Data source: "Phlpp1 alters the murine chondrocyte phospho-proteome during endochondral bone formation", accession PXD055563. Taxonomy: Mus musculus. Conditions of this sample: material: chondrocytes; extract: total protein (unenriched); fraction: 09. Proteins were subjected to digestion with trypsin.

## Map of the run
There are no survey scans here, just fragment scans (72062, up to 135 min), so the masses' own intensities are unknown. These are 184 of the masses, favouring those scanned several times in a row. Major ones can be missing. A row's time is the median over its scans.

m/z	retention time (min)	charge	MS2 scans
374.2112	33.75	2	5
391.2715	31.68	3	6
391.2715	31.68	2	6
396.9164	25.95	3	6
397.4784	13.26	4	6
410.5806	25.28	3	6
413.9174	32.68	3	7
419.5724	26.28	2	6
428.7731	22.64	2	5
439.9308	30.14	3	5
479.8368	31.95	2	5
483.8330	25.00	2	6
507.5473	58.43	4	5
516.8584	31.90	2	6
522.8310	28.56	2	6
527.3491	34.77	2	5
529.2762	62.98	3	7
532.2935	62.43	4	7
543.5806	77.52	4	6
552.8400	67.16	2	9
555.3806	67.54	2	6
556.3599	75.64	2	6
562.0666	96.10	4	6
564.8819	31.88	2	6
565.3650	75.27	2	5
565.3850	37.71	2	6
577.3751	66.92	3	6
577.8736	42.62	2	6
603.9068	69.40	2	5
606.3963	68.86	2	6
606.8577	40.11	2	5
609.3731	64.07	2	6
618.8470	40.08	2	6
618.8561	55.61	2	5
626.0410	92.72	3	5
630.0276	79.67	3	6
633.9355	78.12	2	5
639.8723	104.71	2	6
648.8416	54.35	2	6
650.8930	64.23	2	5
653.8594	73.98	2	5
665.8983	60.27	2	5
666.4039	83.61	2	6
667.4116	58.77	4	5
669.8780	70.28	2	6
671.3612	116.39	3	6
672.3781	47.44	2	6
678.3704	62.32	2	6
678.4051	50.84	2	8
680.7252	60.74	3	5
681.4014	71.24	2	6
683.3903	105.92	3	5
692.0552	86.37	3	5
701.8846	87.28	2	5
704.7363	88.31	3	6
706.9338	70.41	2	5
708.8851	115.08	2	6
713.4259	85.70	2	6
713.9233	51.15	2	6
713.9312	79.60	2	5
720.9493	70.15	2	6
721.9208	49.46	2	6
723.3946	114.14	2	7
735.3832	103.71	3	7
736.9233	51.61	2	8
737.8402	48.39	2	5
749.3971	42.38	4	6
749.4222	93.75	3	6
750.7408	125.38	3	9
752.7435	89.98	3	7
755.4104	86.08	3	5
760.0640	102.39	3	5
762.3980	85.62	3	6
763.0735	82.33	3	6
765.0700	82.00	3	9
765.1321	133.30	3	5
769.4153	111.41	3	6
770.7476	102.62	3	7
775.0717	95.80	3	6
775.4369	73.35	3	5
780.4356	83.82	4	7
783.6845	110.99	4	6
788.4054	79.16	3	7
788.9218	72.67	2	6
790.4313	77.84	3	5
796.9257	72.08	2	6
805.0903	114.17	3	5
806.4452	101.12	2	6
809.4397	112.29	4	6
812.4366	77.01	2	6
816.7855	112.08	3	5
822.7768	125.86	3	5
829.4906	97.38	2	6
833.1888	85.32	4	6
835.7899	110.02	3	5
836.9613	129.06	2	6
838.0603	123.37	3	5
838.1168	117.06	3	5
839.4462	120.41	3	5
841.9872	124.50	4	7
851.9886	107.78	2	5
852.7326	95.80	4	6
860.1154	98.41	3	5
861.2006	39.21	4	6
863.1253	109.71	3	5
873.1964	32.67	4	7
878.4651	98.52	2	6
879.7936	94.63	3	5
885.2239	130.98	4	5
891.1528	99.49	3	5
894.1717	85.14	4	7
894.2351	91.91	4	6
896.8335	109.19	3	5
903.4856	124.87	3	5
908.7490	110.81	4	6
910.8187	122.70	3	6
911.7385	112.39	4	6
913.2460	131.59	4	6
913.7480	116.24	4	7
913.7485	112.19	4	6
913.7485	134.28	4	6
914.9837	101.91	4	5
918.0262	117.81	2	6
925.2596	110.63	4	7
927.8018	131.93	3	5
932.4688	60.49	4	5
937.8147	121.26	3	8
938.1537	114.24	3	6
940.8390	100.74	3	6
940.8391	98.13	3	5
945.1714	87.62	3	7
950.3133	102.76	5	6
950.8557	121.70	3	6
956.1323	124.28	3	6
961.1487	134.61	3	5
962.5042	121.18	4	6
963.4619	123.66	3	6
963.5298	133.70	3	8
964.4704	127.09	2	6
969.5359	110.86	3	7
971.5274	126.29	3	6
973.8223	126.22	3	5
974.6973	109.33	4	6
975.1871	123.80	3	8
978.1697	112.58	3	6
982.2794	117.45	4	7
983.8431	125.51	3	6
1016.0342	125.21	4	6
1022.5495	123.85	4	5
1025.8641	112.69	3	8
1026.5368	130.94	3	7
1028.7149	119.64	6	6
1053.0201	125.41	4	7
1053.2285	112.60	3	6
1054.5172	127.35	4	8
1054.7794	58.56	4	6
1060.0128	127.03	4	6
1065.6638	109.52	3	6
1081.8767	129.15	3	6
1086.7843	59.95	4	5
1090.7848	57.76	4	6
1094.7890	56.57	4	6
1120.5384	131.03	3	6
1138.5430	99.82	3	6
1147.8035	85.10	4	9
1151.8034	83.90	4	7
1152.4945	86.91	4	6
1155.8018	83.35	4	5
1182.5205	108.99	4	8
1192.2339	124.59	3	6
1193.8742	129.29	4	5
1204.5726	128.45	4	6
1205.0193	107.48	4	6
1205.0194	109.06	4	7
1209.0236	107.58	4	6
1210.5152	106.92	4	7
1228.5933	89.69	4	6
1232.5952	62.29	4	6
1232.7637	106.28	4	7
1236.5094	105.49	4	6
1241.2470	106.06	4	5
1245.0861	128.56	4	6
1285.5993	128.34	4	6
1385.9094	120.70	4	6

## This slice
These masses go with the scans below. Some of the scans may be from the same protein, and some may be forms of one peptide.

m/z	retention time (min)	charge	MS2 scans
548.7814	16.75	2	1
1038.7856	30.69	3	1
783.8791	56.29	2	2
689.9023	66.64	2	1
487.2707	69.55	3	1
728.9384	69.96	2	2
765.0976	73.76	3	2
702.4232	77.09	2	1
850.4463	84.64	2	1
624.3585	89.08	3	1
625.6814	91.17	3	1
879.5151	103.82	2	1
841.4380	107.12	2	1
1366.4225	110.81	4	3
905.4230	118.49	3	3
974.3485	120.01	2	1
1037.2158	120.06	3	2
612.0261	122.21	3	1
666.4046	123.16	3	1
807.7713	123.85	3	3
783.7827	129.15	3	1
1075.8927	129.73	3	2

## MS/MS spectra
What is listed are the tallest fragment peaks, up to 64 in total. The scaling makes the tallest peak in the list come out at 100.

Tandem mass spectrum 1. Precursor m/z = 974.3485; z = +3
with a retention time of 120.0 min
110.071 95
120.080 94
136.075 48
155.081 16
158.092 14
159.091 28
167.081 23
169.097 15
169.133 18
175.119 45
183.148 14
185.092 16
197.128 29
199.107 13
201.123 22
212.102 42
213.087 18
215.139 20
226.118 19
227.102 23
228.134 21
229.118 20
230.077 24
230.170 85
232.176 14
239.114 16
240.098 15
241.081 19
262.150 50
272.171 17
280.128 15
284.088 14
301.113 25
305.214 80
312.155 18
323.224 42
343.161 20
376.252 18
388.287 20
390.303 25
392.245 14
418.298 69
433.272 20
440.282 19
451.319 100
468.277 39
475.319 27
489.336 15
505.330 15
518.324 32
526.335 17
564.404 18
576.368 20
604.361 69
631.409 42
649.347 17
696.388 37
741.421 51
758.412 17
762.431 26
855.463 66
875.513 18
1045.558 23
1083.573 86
Ions assigned: none made
Peptide call: no reliable match

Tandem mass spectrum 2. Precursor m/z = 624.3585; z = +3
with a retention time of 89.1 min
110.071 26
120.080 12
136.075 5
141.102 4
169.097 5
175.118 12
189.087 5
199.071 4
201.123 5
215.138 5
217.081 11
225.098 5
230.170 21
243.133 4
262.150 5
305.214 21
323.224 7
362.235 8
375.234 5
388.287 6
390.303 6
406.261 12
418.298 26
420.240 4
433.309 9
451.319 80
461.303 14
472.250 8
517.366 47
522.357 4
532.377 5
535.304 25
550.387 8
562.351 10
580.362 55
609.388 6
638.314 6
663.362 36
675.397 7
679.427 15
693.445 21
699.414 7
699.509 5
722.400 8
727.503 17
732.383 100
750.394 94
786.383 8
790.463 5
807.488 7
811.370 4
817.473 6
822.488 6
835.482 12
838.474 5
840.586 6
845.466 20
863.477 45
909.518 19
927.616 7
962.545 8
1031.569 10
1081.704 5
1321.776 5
Ions assigned:
- 189.09: int SE-CO
- 199.07: int SE-H2O
- 201.12: int SL
- 215.14: int EL-CO
- 217.08: int SE
- 243.13: int EL
- 305.21: tag ion
- 406.26: b1
- 433.31: y1-H2O
- 451.32: y1
- 535.30: b2
- 562.35: y2-H2O
- 580.36: y2
- 663.36: b3
- 693.45: y3
- 722.40: a4
- 732.38: b4-H2O
- 750.39: b4
- 822.49: y4
- 835.48: a5
- 845.47: b5-H2O
- 863.48: b5
- 909.52: y5
- 962.55: b6
- 1031.57: b7-H2O
Peptide call: (+304.21)-TEQSLVSELEK(+304.21) [0.99]
Protein: Leucine zipper protein 1 (Luzp1, Q8R4U7)

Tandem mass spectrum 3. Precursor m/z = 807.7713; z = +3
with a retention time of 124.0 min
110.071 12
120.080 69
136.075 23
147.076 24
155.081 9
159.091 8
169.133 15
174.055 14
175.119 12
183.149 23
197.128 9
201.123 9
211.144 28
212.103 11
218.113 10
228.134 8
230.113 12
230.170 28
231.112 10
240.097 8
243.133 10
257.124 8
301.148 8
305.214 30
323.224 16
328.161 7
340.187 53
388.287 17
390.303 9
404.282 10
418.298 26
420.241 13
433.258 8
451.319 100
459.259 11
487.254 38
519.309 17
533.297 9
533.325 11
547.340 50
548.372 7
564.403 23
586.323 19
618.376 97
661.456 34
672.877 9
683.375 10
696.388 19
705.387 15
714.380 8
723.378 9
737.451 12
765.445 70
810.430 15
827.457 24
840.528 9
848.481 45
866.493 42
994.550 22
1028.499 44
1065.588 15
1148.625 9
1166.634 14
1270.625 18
Ions assigned:
- 120.08: immonium F
- 147.08: y1
- 218.11: y2
- 301.15: int TQA
- 305.21: tag ion
- 328.16: y3-H2O
- 340.19: int PLE
- 390.30: a1
- 418.30: b1
- 487.25: int PLEF
- 547.34: b2
- 586.32: int PLEFV
- 618.38: b3
- 683.38: int PVPLEF
- 714.38: int PLEFVQ
- 737.45: a4
- 765.45: b4
- 848.48: b5-H2O
- 866.49: b5
- 994.55: b6
- 1065.59: b7
- 1148.63: b8-H2O
- 1166.63: b8
Peptide call: (+304.21)-LEAFTQATPVPLEFVQQAQ [0.99]
Protein: Protein PRRC1 (Prrc1, Q3UPH1)

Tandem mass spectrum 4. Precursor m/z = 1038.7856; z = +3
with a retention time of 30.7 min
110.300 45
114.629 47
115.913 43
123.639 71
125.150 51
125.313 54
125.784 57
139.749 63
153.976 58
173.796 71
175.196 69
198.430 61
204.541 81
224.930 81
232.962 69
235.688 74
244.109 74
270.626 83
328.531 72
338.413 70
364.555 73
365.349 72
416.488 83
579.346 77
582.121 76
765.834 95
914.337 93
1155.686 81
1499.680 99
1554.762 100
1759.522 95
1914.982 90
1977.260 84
Ions assigned: none made
Peptide call: none found

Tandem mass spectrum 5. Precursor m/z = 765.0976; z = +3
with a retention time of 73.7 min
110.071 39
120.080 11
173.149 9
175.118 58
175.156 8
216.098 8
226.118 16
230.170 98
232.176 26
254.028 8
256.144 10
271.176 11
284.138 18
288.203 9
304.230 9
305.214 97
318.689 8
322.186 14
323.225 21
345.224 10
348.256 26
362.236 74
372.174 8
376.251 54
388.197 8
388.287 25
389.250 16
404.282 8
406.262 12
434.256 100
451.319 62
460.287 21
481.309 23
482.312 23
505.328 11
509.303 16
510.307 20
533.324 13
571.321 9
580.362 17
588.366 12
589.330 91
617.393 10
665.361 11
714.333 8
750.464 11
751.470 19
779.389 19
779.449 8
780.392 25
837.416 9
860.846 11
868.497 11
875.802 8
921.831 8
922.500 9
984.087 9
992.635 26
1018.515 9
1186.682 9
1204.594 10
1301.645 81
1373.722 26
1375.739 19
Ions assigned:
- 175.12: y1
- 271.18: y2-NH3
- 288.20: y2
- 305.21: tag ion
- 348.26: a1
- 376.25: b1
- 389.25: y3
- 460.29: y4
- 571.32: y5-H2O
- 589.33: y5
- 617.39: int PSK(+304.21)
- 992.64: b4
- 1018.52: y9
- 1204.59: y10
- 1301.65: y11
Peptide call: (+304.21)-APSK(+304.21)PWSQVDEATIR [0.99]
Protein: 3'-5' RNA helicase YTHDC2 (Ythdc2, B2RR83)

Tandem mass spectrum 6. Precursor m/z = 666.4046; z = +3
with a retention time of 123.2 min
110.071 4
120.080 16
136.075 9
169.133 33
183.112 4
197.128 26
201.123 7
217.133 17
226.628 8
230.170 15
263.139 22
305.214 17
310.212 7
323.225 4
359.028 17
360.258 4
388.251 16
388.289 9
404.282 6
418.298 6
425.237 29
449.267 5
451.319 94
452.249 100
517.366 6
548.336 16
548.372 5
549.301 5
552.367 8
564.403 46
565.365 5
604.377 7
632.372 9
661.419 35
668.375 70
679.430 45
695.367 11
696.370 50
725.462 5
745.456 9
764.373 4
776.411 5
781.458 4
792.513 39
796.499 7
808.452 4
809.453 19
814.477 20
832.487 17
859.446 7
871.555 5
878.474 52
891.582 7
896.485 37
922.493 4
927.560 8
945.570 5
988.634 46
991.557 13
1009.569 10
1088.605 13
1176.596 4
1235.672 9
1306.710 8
Ions assigned:
- 120.08: immonium F
- 169.13: int PV-CO
- 183.11: int IS-H2O
- 197.13: int PV
- 201.12: int IS
- 305.21: tag ion
- 310.21: int IPV
- 388.25: y4-NH3++
- 425.24: int PVLD
- 451.32: y1
- 452.25: b1
- 549.30: b2
- 564.40: y2
- 632.37: b3-CH4SO
- 661.42: y3-H2O
- 668.38: a3
- 679.43: y3
- 696.37: b3
- 745.46: b4-CH4SO
- 781.46: a4
- 792.51: y4
- 809.45: b4
- 832.49: b5-CH4SO
- 878.47: b5-H2O
- 891.58: y5
- 896.49: b5
- 945.57: b6-CH4SO
- 988.63: y6
- 991.56: b6-H2O
- 1009.57: b6
- 1088.61: b7-H2O
Peptide call: (+304.21)-M(+15.99)PFISIPVLDIK(+304.21) [0.99]
Protein: Reversion-inducing cysteine-rich protein with Kazal motifs (Reck, Q9Z0J1)

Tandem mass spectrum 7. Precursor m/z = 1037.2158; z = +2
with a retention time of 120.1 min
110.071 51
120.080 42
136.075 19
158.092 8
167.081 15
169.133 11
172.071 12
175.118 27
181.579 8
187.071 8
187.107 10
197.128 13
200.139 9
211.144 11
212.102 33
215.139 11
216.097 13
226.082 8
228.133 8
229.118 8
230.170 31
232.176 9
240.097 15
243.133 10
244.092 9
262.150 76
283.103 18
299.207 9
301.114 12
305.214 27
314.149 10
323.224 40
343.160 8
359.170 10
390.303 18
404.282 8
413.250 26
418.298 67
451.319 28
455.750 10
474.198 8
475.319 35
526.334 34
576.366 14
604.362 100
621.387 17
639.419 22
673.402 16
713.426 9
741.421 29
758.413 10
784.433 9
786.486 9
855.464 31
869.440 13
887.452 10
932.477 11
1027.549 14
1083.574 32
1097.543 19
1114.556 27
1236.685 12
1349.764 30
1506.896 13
Ions assigned: none made
Peptide call: unidentified

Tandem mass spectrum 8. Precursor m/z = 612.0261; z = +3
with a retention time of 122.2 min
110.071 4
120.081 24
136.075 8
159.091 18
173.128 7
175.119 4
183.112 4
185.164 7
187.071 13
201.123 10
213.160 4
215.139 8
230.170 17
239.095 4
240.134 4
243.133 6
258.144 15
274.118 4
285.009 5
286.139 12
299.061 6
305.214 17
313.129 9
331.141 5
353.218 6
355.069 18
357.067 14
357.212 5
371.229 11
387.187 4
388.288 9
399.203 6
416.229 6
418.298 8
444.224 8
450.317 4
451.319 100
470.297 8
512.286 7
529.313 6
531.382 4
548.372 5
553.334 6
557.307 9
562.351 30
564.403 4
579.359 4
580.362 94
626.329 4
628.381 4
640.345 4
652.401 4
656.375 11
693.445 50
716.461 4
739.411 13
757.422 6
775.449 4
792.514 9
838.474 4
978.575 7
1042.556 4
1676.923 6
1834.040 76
Ions assigned:
- 159.09: immonium W
- 173.13: int VT-CO
- 183.11: int VT-H2O
- 185.16: int LV-CO
- 187.07: int GE
- 201.12: int VT
- 213.16: int LV
- 215.14: int LE-CO
- 240.13: int SGL-H2O
- 243.13: int LE
- 258.14: int SGL
- 274.12: b2
- 286.14: int VGE
- 305.21: tag ion
- 313.13: b3-H2O
- 331.14: b3
- 357.21: int VTVG
- 371.23: int SGLL
- 387.19: int TVGE
- 416.23: a4
- 444.22: b4
- 451.32: y1
- 529.31: a5
- 557.31: b5
- 562.35: y2-H2O
- 580.36: y2
- 628.38: a6
- 656.38: b6
- 693.45: y3
- 739.41: b7-H2O
- 757.42: b7
- 792.51: y4
- 838.47: b8-H2O
- 978.58: y6
- 1042.56: b10
Peptide call: WSGLLVTVGEVLEK(+304.21) [0.99]
Protein: Protein PRRC1 (Prrc1, Q3UPH1)

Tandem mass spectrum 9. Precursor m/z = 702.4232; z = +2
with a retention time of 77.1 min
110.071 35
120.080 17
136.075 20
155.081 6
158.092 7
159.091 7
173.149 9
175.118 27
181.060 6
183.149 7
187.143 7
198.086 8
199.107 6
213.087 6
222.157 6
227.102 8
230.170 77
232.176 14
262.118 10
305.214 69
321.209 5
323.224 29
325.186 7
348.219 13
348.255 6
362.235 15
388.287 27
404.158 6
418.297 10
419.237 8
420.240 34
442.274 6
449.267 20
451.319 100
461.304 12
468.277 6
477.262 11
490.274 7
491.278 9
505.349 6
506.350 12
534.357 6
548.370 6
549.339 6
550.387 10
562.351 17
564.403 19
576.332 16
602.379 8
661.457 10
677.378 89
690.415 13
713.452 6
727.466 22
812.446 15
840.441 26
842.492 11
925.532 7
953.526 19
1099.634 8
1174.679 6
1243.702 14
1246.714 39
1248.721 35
Ions assigned:
- 136.08: immonium Y
- 305.21: tag ion
- 362.24: b1
- 449.27: b2
- 451.32: y1
- 534.36: a3
- 562.35: b3
- 564.40: y2
- 677.38: b4
- 727.47: y3
- 812.45: a5
- 840.44: b5
- 842.49: y4
- 925.53: a6
- 953.53: b6
Peptide call: (+304.21)-GSLDYLK(+304.21) [0.99]
Protein: Leucine zipper protein 1 (Luzp1, Q8R4U7)

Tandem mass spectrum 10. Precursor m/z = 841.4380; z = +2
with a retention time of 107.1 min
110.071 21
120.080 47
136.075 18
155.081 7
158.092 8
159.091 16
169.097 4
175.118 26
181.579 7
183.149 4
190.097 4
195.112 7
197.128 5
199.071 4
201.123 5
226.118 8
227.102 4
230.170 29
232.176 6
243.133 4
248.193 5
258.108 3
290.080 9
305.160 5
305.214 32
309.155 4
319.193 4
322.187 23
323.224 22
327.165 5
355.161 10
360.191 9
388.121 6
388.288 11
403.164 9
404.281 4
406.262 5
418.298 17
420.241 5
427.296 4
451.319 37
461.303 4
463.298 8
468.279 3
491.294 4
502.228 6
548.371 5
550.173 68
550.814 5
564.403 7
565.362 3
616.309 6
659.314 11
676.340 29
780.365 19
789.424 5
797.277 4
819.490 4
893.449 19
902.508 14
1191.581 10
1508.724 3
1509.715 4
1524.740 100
Ions assigned:
- 120.08: immonium F
- 158.09: y1-NH3
- 159.09: immonium W
- 175.12: y1
- 226.12: int PGA
- 258.11: int GAE
- 305.16: y2-NH3
- 305.21: tag ion
- 322.19: y2
- 355.16: int PGAE
- 403.16: int C(+57.02)EL
- 463.30: a1
- 491.29: b1
- 502.23: int PGAEF
- 659.31: y6-NH3
- 676.34: y6
- 780.37: b3
- 789.42: y7
- 893.45: b4
- 902.51: y8
- 1191.58: y10
Peptide call: (+304.21)-WC(+57.02)ELIPGAEFR [0.99]
Protein: Translation initiation factor eIF2 assembly protein (Cdc123, Q8CII2)

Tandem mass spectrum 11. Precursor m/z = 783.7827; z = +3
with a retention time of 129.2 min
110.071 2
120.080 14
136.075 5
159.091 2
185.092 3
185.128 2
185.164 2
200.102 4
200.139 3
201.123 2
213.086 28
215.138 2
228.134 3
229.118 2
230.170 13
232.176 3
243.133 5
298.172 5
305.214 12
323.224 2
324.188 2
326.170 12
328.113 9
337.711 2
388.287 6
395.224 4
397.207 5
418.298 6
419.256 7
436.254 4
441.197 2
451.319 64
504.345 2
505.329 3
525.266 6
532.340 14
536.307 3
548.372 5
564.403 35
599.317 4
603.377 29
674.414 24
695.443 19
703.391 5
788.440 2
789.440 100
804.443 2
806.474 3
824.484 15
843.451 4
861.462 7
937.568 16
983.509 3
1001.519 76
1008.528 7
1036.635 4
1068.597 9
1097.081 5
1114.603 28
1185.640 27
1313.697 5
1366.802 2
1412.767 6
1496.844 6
Ions assigned:
- 185.09: int DP-CO
- 185.13: int LA
- 200.10: int AQ
- 200.14: int QV-CO
- 201.12: int DL-CO
- 213.09: int DP
- 215.14: int LE-CO
- 228.13: int QV
- 229.12: int DL
- 243.13: int LE
- 305.21: tag ion
- 326.17: int PDL
- 328.11: int DPD
- 397.21: int PDLA
- 419.26: b1
- 441.20: int DPDL
- 451.32: y1
- 504.35: a2
- 525.27: int PDLAQ
- 532.34: b2
- 564.40: y2
- 603.38: b3
- 674.41: b4
- 695.44: y3
- 789.44: b5
- 806.47: y4-H2O
- 824.48: y4
- 937.57: y5
- 983.51: b7-H2O
- 1001.52: b7
- 1036.64: y6
- 1114.60: b8
- 1185.64: b9
- 1313.70: b10
- 1412.77: b11
Peptide call: (+304.21)-NLAADPDLAQVLEMLK(+304.21) [0.99]
Protein: N-sulfoglucosamine sulfohydrolase (Sgsh, Q9JHK6)
Apparently also in the isolation window: (+304.21)-TEPATGFIDGDLIESFLDISRPK(+304.21)/4 at m/z 783.18, with y2 548.37, b4 703.39, b5 804.44, b6 861.46, b7 1008.53, y9 1366.80

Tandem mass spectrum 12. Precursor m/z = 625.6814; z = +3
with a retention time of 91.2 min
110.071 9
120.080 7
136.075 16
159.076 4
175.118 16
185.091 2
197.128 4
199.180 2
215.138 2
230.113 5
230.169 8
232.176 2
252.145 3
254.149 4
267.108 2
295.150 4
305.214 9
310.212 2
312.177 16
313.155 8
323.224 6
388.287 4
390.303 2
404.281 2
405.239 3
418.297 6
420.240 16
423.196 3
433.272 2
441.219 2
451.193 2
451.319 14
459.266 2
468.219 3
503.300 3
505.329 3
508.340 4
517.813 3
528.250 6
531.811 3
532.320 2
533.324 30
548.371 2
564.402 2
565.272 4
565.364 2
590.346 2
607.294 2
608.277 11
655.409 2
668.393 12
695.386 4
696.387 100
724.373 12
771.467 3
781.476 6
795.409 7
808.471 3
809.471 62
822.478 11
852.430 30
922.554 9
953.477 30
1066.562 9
Ions assigned:
- 110.07: immonium H
- 136.08: immonium Y
- 159.08: int TG
- 175.12: y1
- 185.09: int PS
- 197.13: int VP
- 215.14: int LT
- 230.11: int TGA
- 267.11: int EH
- 295.15: y2-NH3
- 305.21: tag ion
- 312.18: y2
- 313.16: y5++
- 420.24: b1
- 441.22: y3
- 451.19: int PSEH
- 505.33: a2
- 528.25: y4
- 533.32: b2
- 607.29: y5-H2O
- 608.28: y5-NH3
- 668.39: a3
- 696.39: b3
- 724.37: y6
- 781.48: a4
- 795.41: y7
- 809.47: b4
- 852.43: y8
- 922.55: b5
- 953.48: y9
- 1066.56: y10
Peptide call: (+304.21)-DLYILTGAVPSEHR [0.99]
Protein: Endonuclease domain-containing 1 protein (Endod1, Q8C522)

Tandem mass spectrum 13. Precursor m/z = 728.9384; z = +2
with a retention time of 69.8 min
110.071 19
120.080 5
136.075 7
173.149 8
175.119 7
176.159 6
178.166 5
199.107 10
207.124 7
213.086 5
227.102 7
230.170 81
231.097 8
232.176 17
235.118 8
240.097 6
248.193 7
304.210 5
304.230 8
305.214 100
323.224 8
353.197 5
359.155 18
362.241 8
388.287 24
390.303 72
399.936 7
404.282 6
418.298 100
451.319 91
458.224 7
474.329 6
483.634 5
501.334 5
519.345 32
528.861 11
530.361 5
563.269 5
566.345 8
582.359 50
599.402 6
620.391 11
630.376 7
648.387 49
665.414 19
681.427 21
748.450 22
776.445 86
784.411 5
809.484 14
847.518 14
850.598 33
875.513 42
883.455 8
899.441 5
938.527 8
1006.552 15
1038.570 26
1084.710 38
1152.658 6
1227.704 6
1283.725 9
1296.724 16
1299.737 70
Ions assigned:
- 213.09: int TE-H2O
- 231.10: int TE
- 305.21: tag ion
- 359.16: int TEQ
- 390.30: a1
- 418.30: b1
- 451.32: y1
- 458.22: int TEQV
- 501.33: b2-H2O
- 519.35: b2
- 582.36: y2
- 620.39: a3
- 630.38: b3-H2O
- 648.39: b3
- 681.43: y3
- 748.45: a4
- 776.45: b4
- 809.48: y4
- 847.52: a5
- 875.51: b5
- 938.53: y5
- 1006.55: b6
Peptide call: (+304.21)-ITEQVMK(+304.21) [0.99]
Protein: Glutathione peroxidase 7 (Gpx7, Q99LJ6)

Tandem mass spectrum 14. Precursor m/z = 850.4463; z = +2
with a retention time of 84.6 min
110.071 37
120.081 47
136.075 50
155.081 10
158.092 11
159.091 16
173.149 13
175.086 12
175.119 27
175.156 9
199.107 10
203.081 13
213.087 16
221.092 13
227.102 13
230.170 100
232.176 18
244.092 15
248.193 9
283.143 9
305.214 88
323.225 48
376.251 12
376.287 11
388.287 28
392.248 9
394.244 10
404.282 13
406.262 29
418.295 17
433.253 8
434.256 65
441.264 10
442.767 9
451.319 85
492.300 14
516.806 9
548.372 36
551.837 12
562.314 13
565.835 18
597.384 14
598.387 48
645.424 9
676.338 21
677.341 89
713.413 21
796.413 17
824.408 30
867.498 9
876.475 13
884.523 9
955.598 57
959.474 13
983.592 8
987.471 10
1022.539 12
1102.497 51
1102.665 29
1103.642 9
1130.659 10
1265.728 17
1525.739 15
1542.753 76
Ions assigned:
- 120.08: immonium F
- 136.08: immonium Y
- 305.21: tag ion
- 406.26: a1
- 434.26: b1
- 451.32: y1
- 562.31: b2
- 598.39: y2
- 677.34: b3
- 713.41: y3
- 796.41: a4
- 824.41: b4
- 876.48: y4
- 959.47: a5
- 987.47: b5
- 1102.50: b6
Peptide call: (+304.21)-EQDFYDFK(+304.21) [0.99]
Protein: Glutathione peroxidase 7 (Gpx7, Q99LJ6)

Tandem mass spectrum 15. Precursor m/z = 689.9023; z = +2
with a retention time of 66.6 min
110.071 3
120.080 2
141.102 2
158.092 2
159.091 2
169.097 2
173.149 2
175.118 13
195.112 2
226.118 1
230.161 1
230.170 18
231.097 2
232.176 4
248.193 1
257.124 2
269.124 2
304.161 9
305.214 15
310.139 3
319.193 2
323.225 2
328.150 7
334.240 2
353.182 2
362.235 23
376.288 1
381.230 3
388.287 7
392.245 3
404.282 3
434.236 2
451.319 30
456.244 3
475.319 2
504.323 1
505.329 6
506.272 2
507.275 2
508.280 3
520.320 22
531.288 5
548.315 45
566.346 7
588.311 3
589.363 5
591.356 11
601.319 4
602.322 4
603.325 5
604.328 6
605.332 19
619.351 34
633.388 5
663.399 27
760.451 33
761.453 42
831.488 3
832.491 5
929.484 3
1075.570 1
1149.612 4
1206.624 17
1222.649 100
Ions assigned:
- 159.09: immonium W
- 305.21: tag ion
- 310.14: int PPD
- 334.24: a1
- 362.24: b1
- 451.32: y1
- 520.32: a2
- 548.32: b2
- 566.35: y2
- 591.36: a3
- 619.35: b3
- 663.40: y3
- 760.45: y4
- 831.49: y5
Peptide call: (+304.21)-GWAPPDK(+304.21) [0.99]
Protein: Metalloproteinase inhibitor 3 (Timp3, P39876)

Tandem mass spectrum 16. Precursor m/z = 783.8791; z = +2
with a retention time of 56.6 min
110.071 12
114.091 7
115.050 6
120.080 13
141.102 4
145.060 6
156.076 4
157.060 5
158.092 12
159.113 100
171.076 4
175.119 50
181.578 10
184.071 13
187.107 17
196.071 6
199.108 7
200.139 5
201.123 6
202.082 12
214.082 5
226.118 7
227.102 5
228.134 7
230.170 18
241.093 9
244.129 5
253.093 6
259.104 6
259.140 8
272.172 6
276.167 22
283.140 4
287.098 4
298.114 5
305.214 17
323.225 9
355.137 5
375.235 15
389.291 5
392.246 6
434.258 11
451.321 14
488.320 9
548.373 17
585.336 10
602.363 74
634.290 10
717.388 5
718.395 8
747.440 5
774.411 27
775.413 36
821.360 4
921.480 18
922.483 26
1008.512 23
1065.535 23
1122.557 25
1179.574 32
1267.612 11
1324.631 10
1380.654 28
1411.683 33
Ions assigned: none made
Peptide call: unassigned

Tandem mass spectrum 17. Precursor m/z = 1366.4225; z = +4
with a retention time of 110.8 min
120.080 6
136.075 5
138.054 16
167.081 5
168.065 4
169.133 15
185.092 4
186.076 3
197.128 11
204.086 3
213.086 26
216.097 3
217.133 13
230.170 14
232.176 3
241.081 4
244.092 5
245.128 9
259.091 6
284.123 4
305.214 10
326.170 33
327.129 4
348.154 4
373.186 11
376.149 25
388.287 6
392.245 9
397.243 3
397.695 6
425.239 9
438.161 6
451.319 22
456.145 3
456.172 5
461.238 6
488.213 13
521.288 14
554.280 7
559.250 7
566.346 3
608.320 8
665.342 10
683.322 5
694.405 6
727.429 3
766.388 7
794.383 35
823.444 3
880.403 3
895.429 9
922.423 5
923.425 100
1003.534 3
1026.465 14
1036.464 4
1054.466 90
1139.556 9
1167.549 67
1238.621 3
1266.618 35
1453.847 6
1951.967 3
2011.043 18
Ions assigned:
- 120.08: immonium F
- 136.08: immonium Y
- 167.08: int SP-H2O
- 169.13: int VP-CO
- 185.09: int SP
- 197.13: int VP
- 213.09: int PD
- 216.10: int NT
- 217.13: int PF-CO
- 241.08: int EE-H2O
- 244.09: int QD
- 245.13: int PF
- 259.09: int EE
- 284.12: int DAP
- 305.21: tag ion
- 326.17: int PVE
- 373.19: int PFQ
- 376.15: int PDY
- 392.25: b1
- 425.24: int PVEV
- 451.32: y1
- 488.21: int PFQD
- 521.29: b2
- 554.28: int PVEVE
- 559.25: int PFQDA
- 566.35: y2
- 608.32: b3
- 665.34: b4
- 683.32: int PVEVEE
- 694.41: y3
- 727.43: y7++
- 766.39: a5
- 794.38: b5
- 823.44: y4
- 895.43: a6
- 923.43: b6
- 1003.53: int PTK(+304.21)EQD
- 1026.47: a7
- 1036.46: b7-H2O
- 1054.47: b7
- 1139.56: a8
- 1167.55: b8
- 1238.62: a9
- 1266.62: b9
- 1453.85: y7
- 2011.04: y12
Peptide call: (+304.21)-SESGEEMLVPFQDAPVEVEENTELPDYLPEDESPTK(+304.21)EQDK(+304.21) [0.90]
Protein: Armadillo repeat-containing protein 1 (Armc1, Q9D7A8)

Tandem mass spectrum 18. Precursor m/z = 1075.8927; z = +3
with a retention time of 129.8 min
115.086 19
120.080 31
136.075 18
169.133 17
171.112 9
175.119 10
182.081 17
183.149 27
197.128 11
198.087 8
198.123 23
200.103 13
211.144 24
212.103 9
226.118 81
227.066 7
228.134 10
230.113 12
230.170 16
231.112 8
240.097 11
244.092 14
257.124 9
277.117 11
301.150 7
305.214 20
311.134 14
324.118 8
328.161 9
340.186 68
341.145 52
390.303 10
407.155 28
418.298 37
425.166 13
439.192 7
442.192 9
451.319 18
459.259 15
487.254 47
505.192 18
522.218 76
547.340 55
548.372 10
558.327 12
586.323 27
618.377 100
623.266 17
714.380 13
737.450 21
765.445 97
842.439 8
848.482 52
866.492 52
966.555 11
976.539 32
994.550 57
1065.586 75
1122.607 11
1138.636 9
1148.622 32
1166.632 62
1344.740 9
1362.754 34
Compared with scan 3, this peptide measures about 804.36 Da heavier. Shared peaks include that scan's b1, b2, b3, b4, b5, b6, b7 and b8.
Ions assigned:
- 120.08: immonium F
- 136.08: immonium Y
- 169.13: int PV-CO
- 182.08: y1
- 183.15: int PL-CO
- 197.13: int PV
- 198.12: int PQ-CO
- 200.10: int QA
- 211.14: int PL
- 212.10: int TQ-H2O
- 226.12: int PQ
- 228.13: int VQ
- 230.11: int TQ
- 244.09: int QD
- 257.12: int QQ
- 277.12: int EF
- 301.15: int TQA
- 305.21: tag ion
- 328.16: int QQA
- 340.19: int PLE
- 341.15: int PQD
- 390.30: a1
- 407.16: y3-H2O
- 418.30: b1
- 425.17: y3
- 442.19: int TPQD
- 487.25: int PLEF
- 505.19: y4-NH3
- 522.22: y4
- 547.34: b2
- 586.32: int PLEFV
- 618.38: b3
- 623.27: y5
- 714.38: int PLEFVQ
- 737.45: a4
- 765.45: b4
- 848.48: b5-H2O
- 866.49: b5
- 966.56: a6
- 976.54: b6-H2O
- 994.55: b6
- 1065.59: b7
- 1138.64: a8
- 1148.62: b8-H2O
- 1166.63: b8
- 1344.74: b10-H2O
- 1362.75: b10
Peptide call: (+304.21)-LEAFTQATPVPLEFVQQAQSLTPQDY [0.99]
Protein: Protein PRRC1 (Prrc1, Q3UPH1)

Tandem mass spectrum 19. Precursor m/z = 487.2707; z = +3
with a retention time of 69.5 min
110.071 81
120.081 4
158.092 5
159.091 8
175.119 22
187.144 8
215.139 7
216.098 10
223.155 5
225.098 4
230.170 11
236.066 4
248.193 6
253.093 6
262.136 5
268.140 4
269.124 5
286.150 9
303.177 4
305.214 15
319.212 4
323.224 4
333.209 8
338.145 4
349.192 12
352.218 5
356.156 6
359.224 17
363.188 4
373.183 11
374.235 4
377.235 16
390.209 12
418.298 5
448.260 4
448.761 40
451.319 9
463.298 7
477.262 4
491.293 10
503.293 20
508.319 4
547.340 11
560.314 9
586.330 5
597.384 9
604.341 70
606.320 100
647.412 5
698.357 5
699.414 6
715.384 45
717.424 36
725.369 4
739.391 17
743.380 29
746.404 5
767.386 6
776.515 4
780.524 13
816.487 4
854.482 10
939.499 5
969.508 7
Ions assigned:
- 110.07: immonium H
- 158.09: y1-NH3
- 159.09: immonium W
- 175.12: y1
- 187.14: int LT-CO
- 215.14: int LT
- 216.10: int SQ
- 225.10: int DH-CO
- 253.09: int DH
- 286.15: y2-NH3
- 303.18: y2
- 305.21: tag ion
- 363.19: b3-H2O++
- 373.18: y3-NH3
- 390.21: y3
- 463.30: a1
- 491.29: b1
- 503.29: y4
- 586.33: y5-H2O
- 604.34: y5
- 606.32: b2
- 699.41: y6-H2O
- 715.38: a3
- 717.42: y6
- 725.37: b3-H2O
- 743.38: b3
- 854.48: y7
- 939.50: b5-H2O
- 969.51: y8
Peptide call: (+304.21)-WDHLTLSQR [0.99]
Protein: Metalloproteinase inhibitor 3 (Timp3, P39876)

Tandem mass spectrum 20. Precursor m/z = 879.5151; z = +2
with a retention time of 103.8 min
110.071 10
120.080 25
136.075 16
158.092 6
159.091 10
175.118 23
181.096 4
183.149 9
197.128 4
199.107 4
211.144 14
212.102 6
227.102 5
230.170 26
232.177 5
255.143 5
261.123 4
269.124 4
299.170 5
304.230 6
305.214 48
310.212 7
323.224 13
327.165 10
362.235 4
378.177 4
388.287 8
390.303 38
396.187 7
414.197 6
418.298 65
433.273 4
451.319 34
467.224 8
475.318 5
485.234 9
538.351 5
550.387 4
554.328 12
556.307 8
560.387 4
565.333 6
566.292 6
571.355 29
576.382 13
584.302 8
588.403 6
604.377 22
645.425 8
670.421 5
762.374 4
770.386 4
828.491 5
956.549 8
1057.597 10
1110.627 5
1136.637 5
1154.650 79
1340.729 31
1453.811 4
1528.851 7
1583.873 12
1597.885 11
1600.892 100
Ions assigned:
- 158.09: y1-NH3
- 159.09: immonium W
- 175.12: y1
- 181.10: int PT-H2O
- 183.15: int PL-CO
- 197.13: int VP
- 199.11: int PT
- 211.14: int PL
- 305.21: tag ion
- 310.21: int VPL
- 327.17: int PTGA
- 390.30: a1
- 414.20: int PTGAS
- 418.30: b1
- 485.23: int PTGASA
- 554.33: y5-NH3
- 571.36: y5
- 576.38: a2
- 604.38: b2
- 670.42: y6
- 828.49: y8
- 956.55: y10
- 1057.60: y11
- 1136.64: y12-H2O
- 1154.65: y12
- 1340.73: y13
Peptide call: (+304.21)-LWPTGASAVPLVSR [0.99]
Protein: Receptor-interacting serine/threonine-protein kinase 3 (Ripk3, Q9QZL0)

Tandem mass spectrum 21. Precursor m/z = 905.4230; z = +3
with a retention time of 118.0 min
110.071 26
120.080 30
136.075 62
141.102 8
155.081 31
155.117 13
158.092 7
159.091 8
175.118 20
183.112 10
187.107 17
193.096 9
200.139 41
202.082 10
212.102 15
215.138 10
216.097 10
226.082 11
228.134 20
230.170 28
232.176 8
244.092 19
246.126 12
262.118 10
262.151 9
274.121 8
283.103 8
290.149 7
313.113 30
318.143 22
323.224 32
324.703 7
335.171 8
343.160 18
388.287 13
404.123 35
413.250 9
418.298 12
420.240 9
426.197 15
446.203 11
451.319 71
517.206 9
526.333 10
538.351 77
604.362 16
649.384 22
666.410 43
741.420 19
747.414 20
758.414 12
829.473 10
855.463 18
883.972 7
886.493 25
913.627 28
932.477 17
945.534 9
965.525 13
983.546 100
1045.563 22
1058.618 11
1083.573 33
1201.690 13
Ions assigned:
- 120.08: immonium F
- 136.08: immonium Y
- 155.08: int PG
- 159.09: immonium W
- 202.08: int SN
- 216.10: a2
- 226.08: b2-H2O
- 244.09: b2
- 246.13: int C(+57.02)L-CO
- 262.12: int NF
- 274.12: int C(+57.02)L
- 318.14: int GYP
- 324.70: y3-H2O++
- 404.12: b3
- 446.20: int MLSN
- 451.32: y1
- 517.21: b4
- 538.35: y2
- 649.38: y3-NH3
- 666.41: y3
- 829.47: y4
- 886.49: y5
- 983.55: y6
Peptide call: NEC(+57.02)LWTDMLSNFGYPGYQSK(+304.21) [0.90]
Protein: Metalloproteinase inhibitor 3 (Timp3, P39876)

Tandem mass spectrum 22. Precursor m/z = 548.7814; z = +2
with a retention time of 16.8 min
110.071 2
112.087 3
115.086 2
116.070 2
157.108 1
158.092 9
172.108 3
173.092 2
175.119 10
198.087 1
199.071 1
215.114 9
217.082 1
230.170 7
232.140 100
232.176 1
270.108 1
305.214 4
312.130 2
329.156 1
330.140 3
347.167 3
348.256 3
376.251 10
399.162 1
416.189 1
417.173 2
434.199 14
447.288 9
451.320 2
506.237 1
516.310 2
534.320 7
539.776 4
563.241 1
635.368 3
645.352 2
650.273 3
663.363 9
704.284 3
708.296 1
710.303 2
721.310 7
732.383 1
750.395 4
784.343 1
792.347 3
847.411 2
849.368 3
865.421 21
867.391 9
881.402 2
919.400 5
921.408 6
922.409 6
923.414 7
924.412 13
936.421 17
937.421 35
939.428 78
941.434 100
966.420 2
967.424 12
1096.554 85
Ions assigned:
- 112.09: immonium R-NH3
- 157.11: y1-H2O
- 158.09: y1-NH3
- 175.12: y1
- 215.11: y2-NH3
- 232.14: y2
- 305.21: tag ion
- 329.16: y3-H2O
- 330.14: y3-NH3
- 347.17: y3
- 348.26: a1
- 376.25: b1
- 416.19: y4-H2O
- 417.17: y4-NH3
- 434.20: y4
- 447.29: b2
- 516.31: b3-H2O
- 534.32: b3
- 539.78: precursor-H2O++
- 563.24: y5
- 635.37: a4
- 645.35: b4-H2O
- 650.27: y6
- 663.36: b4
- 704.28: y7-NH3
- 721.31: y7
- 732.38: b5-H2O
- 750.40: b5
- 847.41: b6-H2O
- 865.42: b6
- 1096.55: precursor
Peptide call: (+304.21)-AASESDGR [0.99]
Protein: Oxysterol-binding protein-related protein 5 (Osbpl5, Q9ER64)

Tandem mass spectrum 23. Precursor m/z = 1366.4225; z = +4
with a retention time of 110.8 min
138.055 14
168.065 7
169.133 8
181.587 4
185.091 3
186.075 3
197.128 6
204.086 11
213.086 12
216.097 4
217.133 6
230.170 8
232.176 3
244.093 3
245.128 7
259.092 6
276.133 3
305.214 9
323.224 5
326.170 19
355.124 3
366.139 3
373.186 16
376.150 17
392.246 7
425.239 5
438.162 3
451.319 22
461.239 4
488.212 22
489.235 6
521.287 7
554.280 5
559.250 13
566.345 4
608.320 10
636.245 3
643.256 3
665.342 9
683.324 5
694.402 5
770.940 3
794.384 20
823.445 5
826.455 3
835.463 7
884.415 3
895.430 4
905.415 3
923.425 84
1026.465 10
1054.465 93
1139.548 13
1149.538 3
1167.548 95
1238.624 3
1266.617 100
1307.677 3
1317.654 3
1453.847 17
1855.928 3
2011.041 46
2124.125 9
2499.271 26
Same precursor as scan 17 and at about the same time. Recurring here: scan 17's b8, b9, y1, y2, y3, y4, y7 and y12.
Ions assigned:
- 169.13: int VP-CO
- 185.09: int SP
- 197.13: int VP
- 213.09: int PD
- 216.10: int NT
- 217.13: int PF-CO
- 244.09: int QD
- 245.13: int PF
- 259.09: int EE
- 276.13: int FQ
- 305.21: tag ion
- 326.17: int PVE
- 373.19: int PFQ
- 376.15: int PDY
- 392.25: b1
- 425.24: int PVEV
- 451.32: y1
- 488.21: int PFQD
- 489.24: int LPDY
- 521.29: b2
- 554.28: int PVEVE
- 559.25: int PFQDA
- 566.35: y2
- 608.32: b3
- 665.34: b4
- 683.32: int PVEVEE
- 694.40: y3
- 770.94: y8++
- 794.38: b5
- 823.45: y4
- 826.46: y9-H2O++
- 835.46: y9++
- 895.43: a6
- 905.42: b6-H2O
- 923.43: b6
- 1026.47: a7
- 1054.47: b7
- 1139.55: a8
- 1149.54: b8-H2O
- 1167.55: b8
- 1238.62: a9
- 1266.62: b9
- 1453.85: y7
- 2011.04: y12
- 2124.13: y13
- 2499.27: y16
Peptide call: (+304.21)-SESGEEMLVPFQDAPVEVEENTELPDYLPEDESPTK(+304.21)EQDK(+304.21) [0.90]
Protein: Armadillo repeat-containing protein 1 (Armc1, Q9D7A8)

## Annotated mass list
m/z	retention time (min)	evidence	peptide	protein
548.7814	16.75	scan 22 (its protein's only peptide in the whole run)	(+304.21)-AASESDGR	Osbpl5 (rests on one peptide)
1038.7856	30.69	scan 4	unknown	-
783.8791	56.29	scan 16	unknown	-
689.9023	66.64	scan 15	(+304.21)-GWAPPDK(+304.21)	Timp3
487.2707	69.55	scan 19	(+304.21)-WDHLTLSQR	Timp3
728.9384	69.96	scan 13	(+304.21)-ITEQVMK(+304.21)	Gpx7
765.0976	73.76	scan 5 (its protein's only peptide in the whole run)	(+304.21)-APSK(+304.21)PWSQVDEATIR	Ythdc2 (rests on one peptide)
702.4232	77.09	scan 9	(+304.21)-GSLDYLK(+304.21)	Luzp1
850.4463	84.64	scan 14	(+304.21)-EQDFYDFK(+304.21)	Gpx7
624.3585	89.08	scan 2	(+304.21)-TEQSLVSELEK(+304.21)	Luzp1
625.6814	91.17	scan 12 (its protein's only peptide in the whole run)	(+304.21)-DLYILTGAVPSEHR	Endod1 (rests on one peptide)
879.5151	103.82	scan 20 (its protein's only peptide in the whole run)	(+304.21)-LWPTGASAVPLVSR	Ripk3 (rests on one peptide)
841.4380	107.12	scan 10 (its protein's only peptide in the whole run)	(+304.21)-WC(+57.02)ELIPGAEFR	Cdc123 (rests on one peptide)
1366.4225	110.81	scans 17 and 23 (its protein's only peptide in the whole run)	(+304.21)-SESGEEMLVPFQDAPVEVEENTELPDYLPEDESPTK(+304.21)EQDK(+304.21)	Armc1 (rests on one peptide)
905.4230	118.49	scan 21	NEC(+57.02)LWTDMLSNFGYPGYQSK(+304.21)	Timp3
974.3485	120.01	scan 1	unknown	-
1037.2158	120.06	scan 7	unknown	-
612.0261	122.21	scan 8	WSGLLVTVGEVLEK(+304.21)	Prrc1
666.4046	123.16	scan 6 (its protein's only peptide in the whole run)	(+304.21)-M(+15.99)PFISIPVLDIK(+304.21)	Reck (rests on one peptide)
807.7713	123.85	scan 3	(+304.21)-LEAFTQATPVPLEFVQQAQ	Prrc1
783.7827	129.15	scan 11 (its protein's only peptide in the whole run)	(+304.21)-NLAADPDLAQVLEMLK(+304.21)	Sgsh (rests on one peptide)
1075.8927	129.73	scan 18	(+304.21)-LEAFTQATPVPLEFVQQAQSLTPQDY	Prrc1

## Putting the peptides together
- Scans 2 and 9: 2 peptides of Leucine zipper protein 1 (Luzp1, Q8R4U7). These scans cover residues 175-185 and 260-266 of its 1068 residues.
- Scans 3, 8 and 18: 3 peptides of Protein PRRC1 (Prrc1, Q3UPH1). These scans cover residues 358-383 and 387-400 of its 443 residues.
- Scans 13 and 14: 2 peptides of Glutathione peroxidase 7 (Gpx7, Q99LJ6). These scans cover residues 21-28 and 171-177 of its 186 residues.
- Scans 15, 19 and 21: 3 peptides of Metalloproteinase inhibitor 3 (Timp3, P39876). These scans cover residues 124-132, 161-180 and 197-203 of its 211 residues.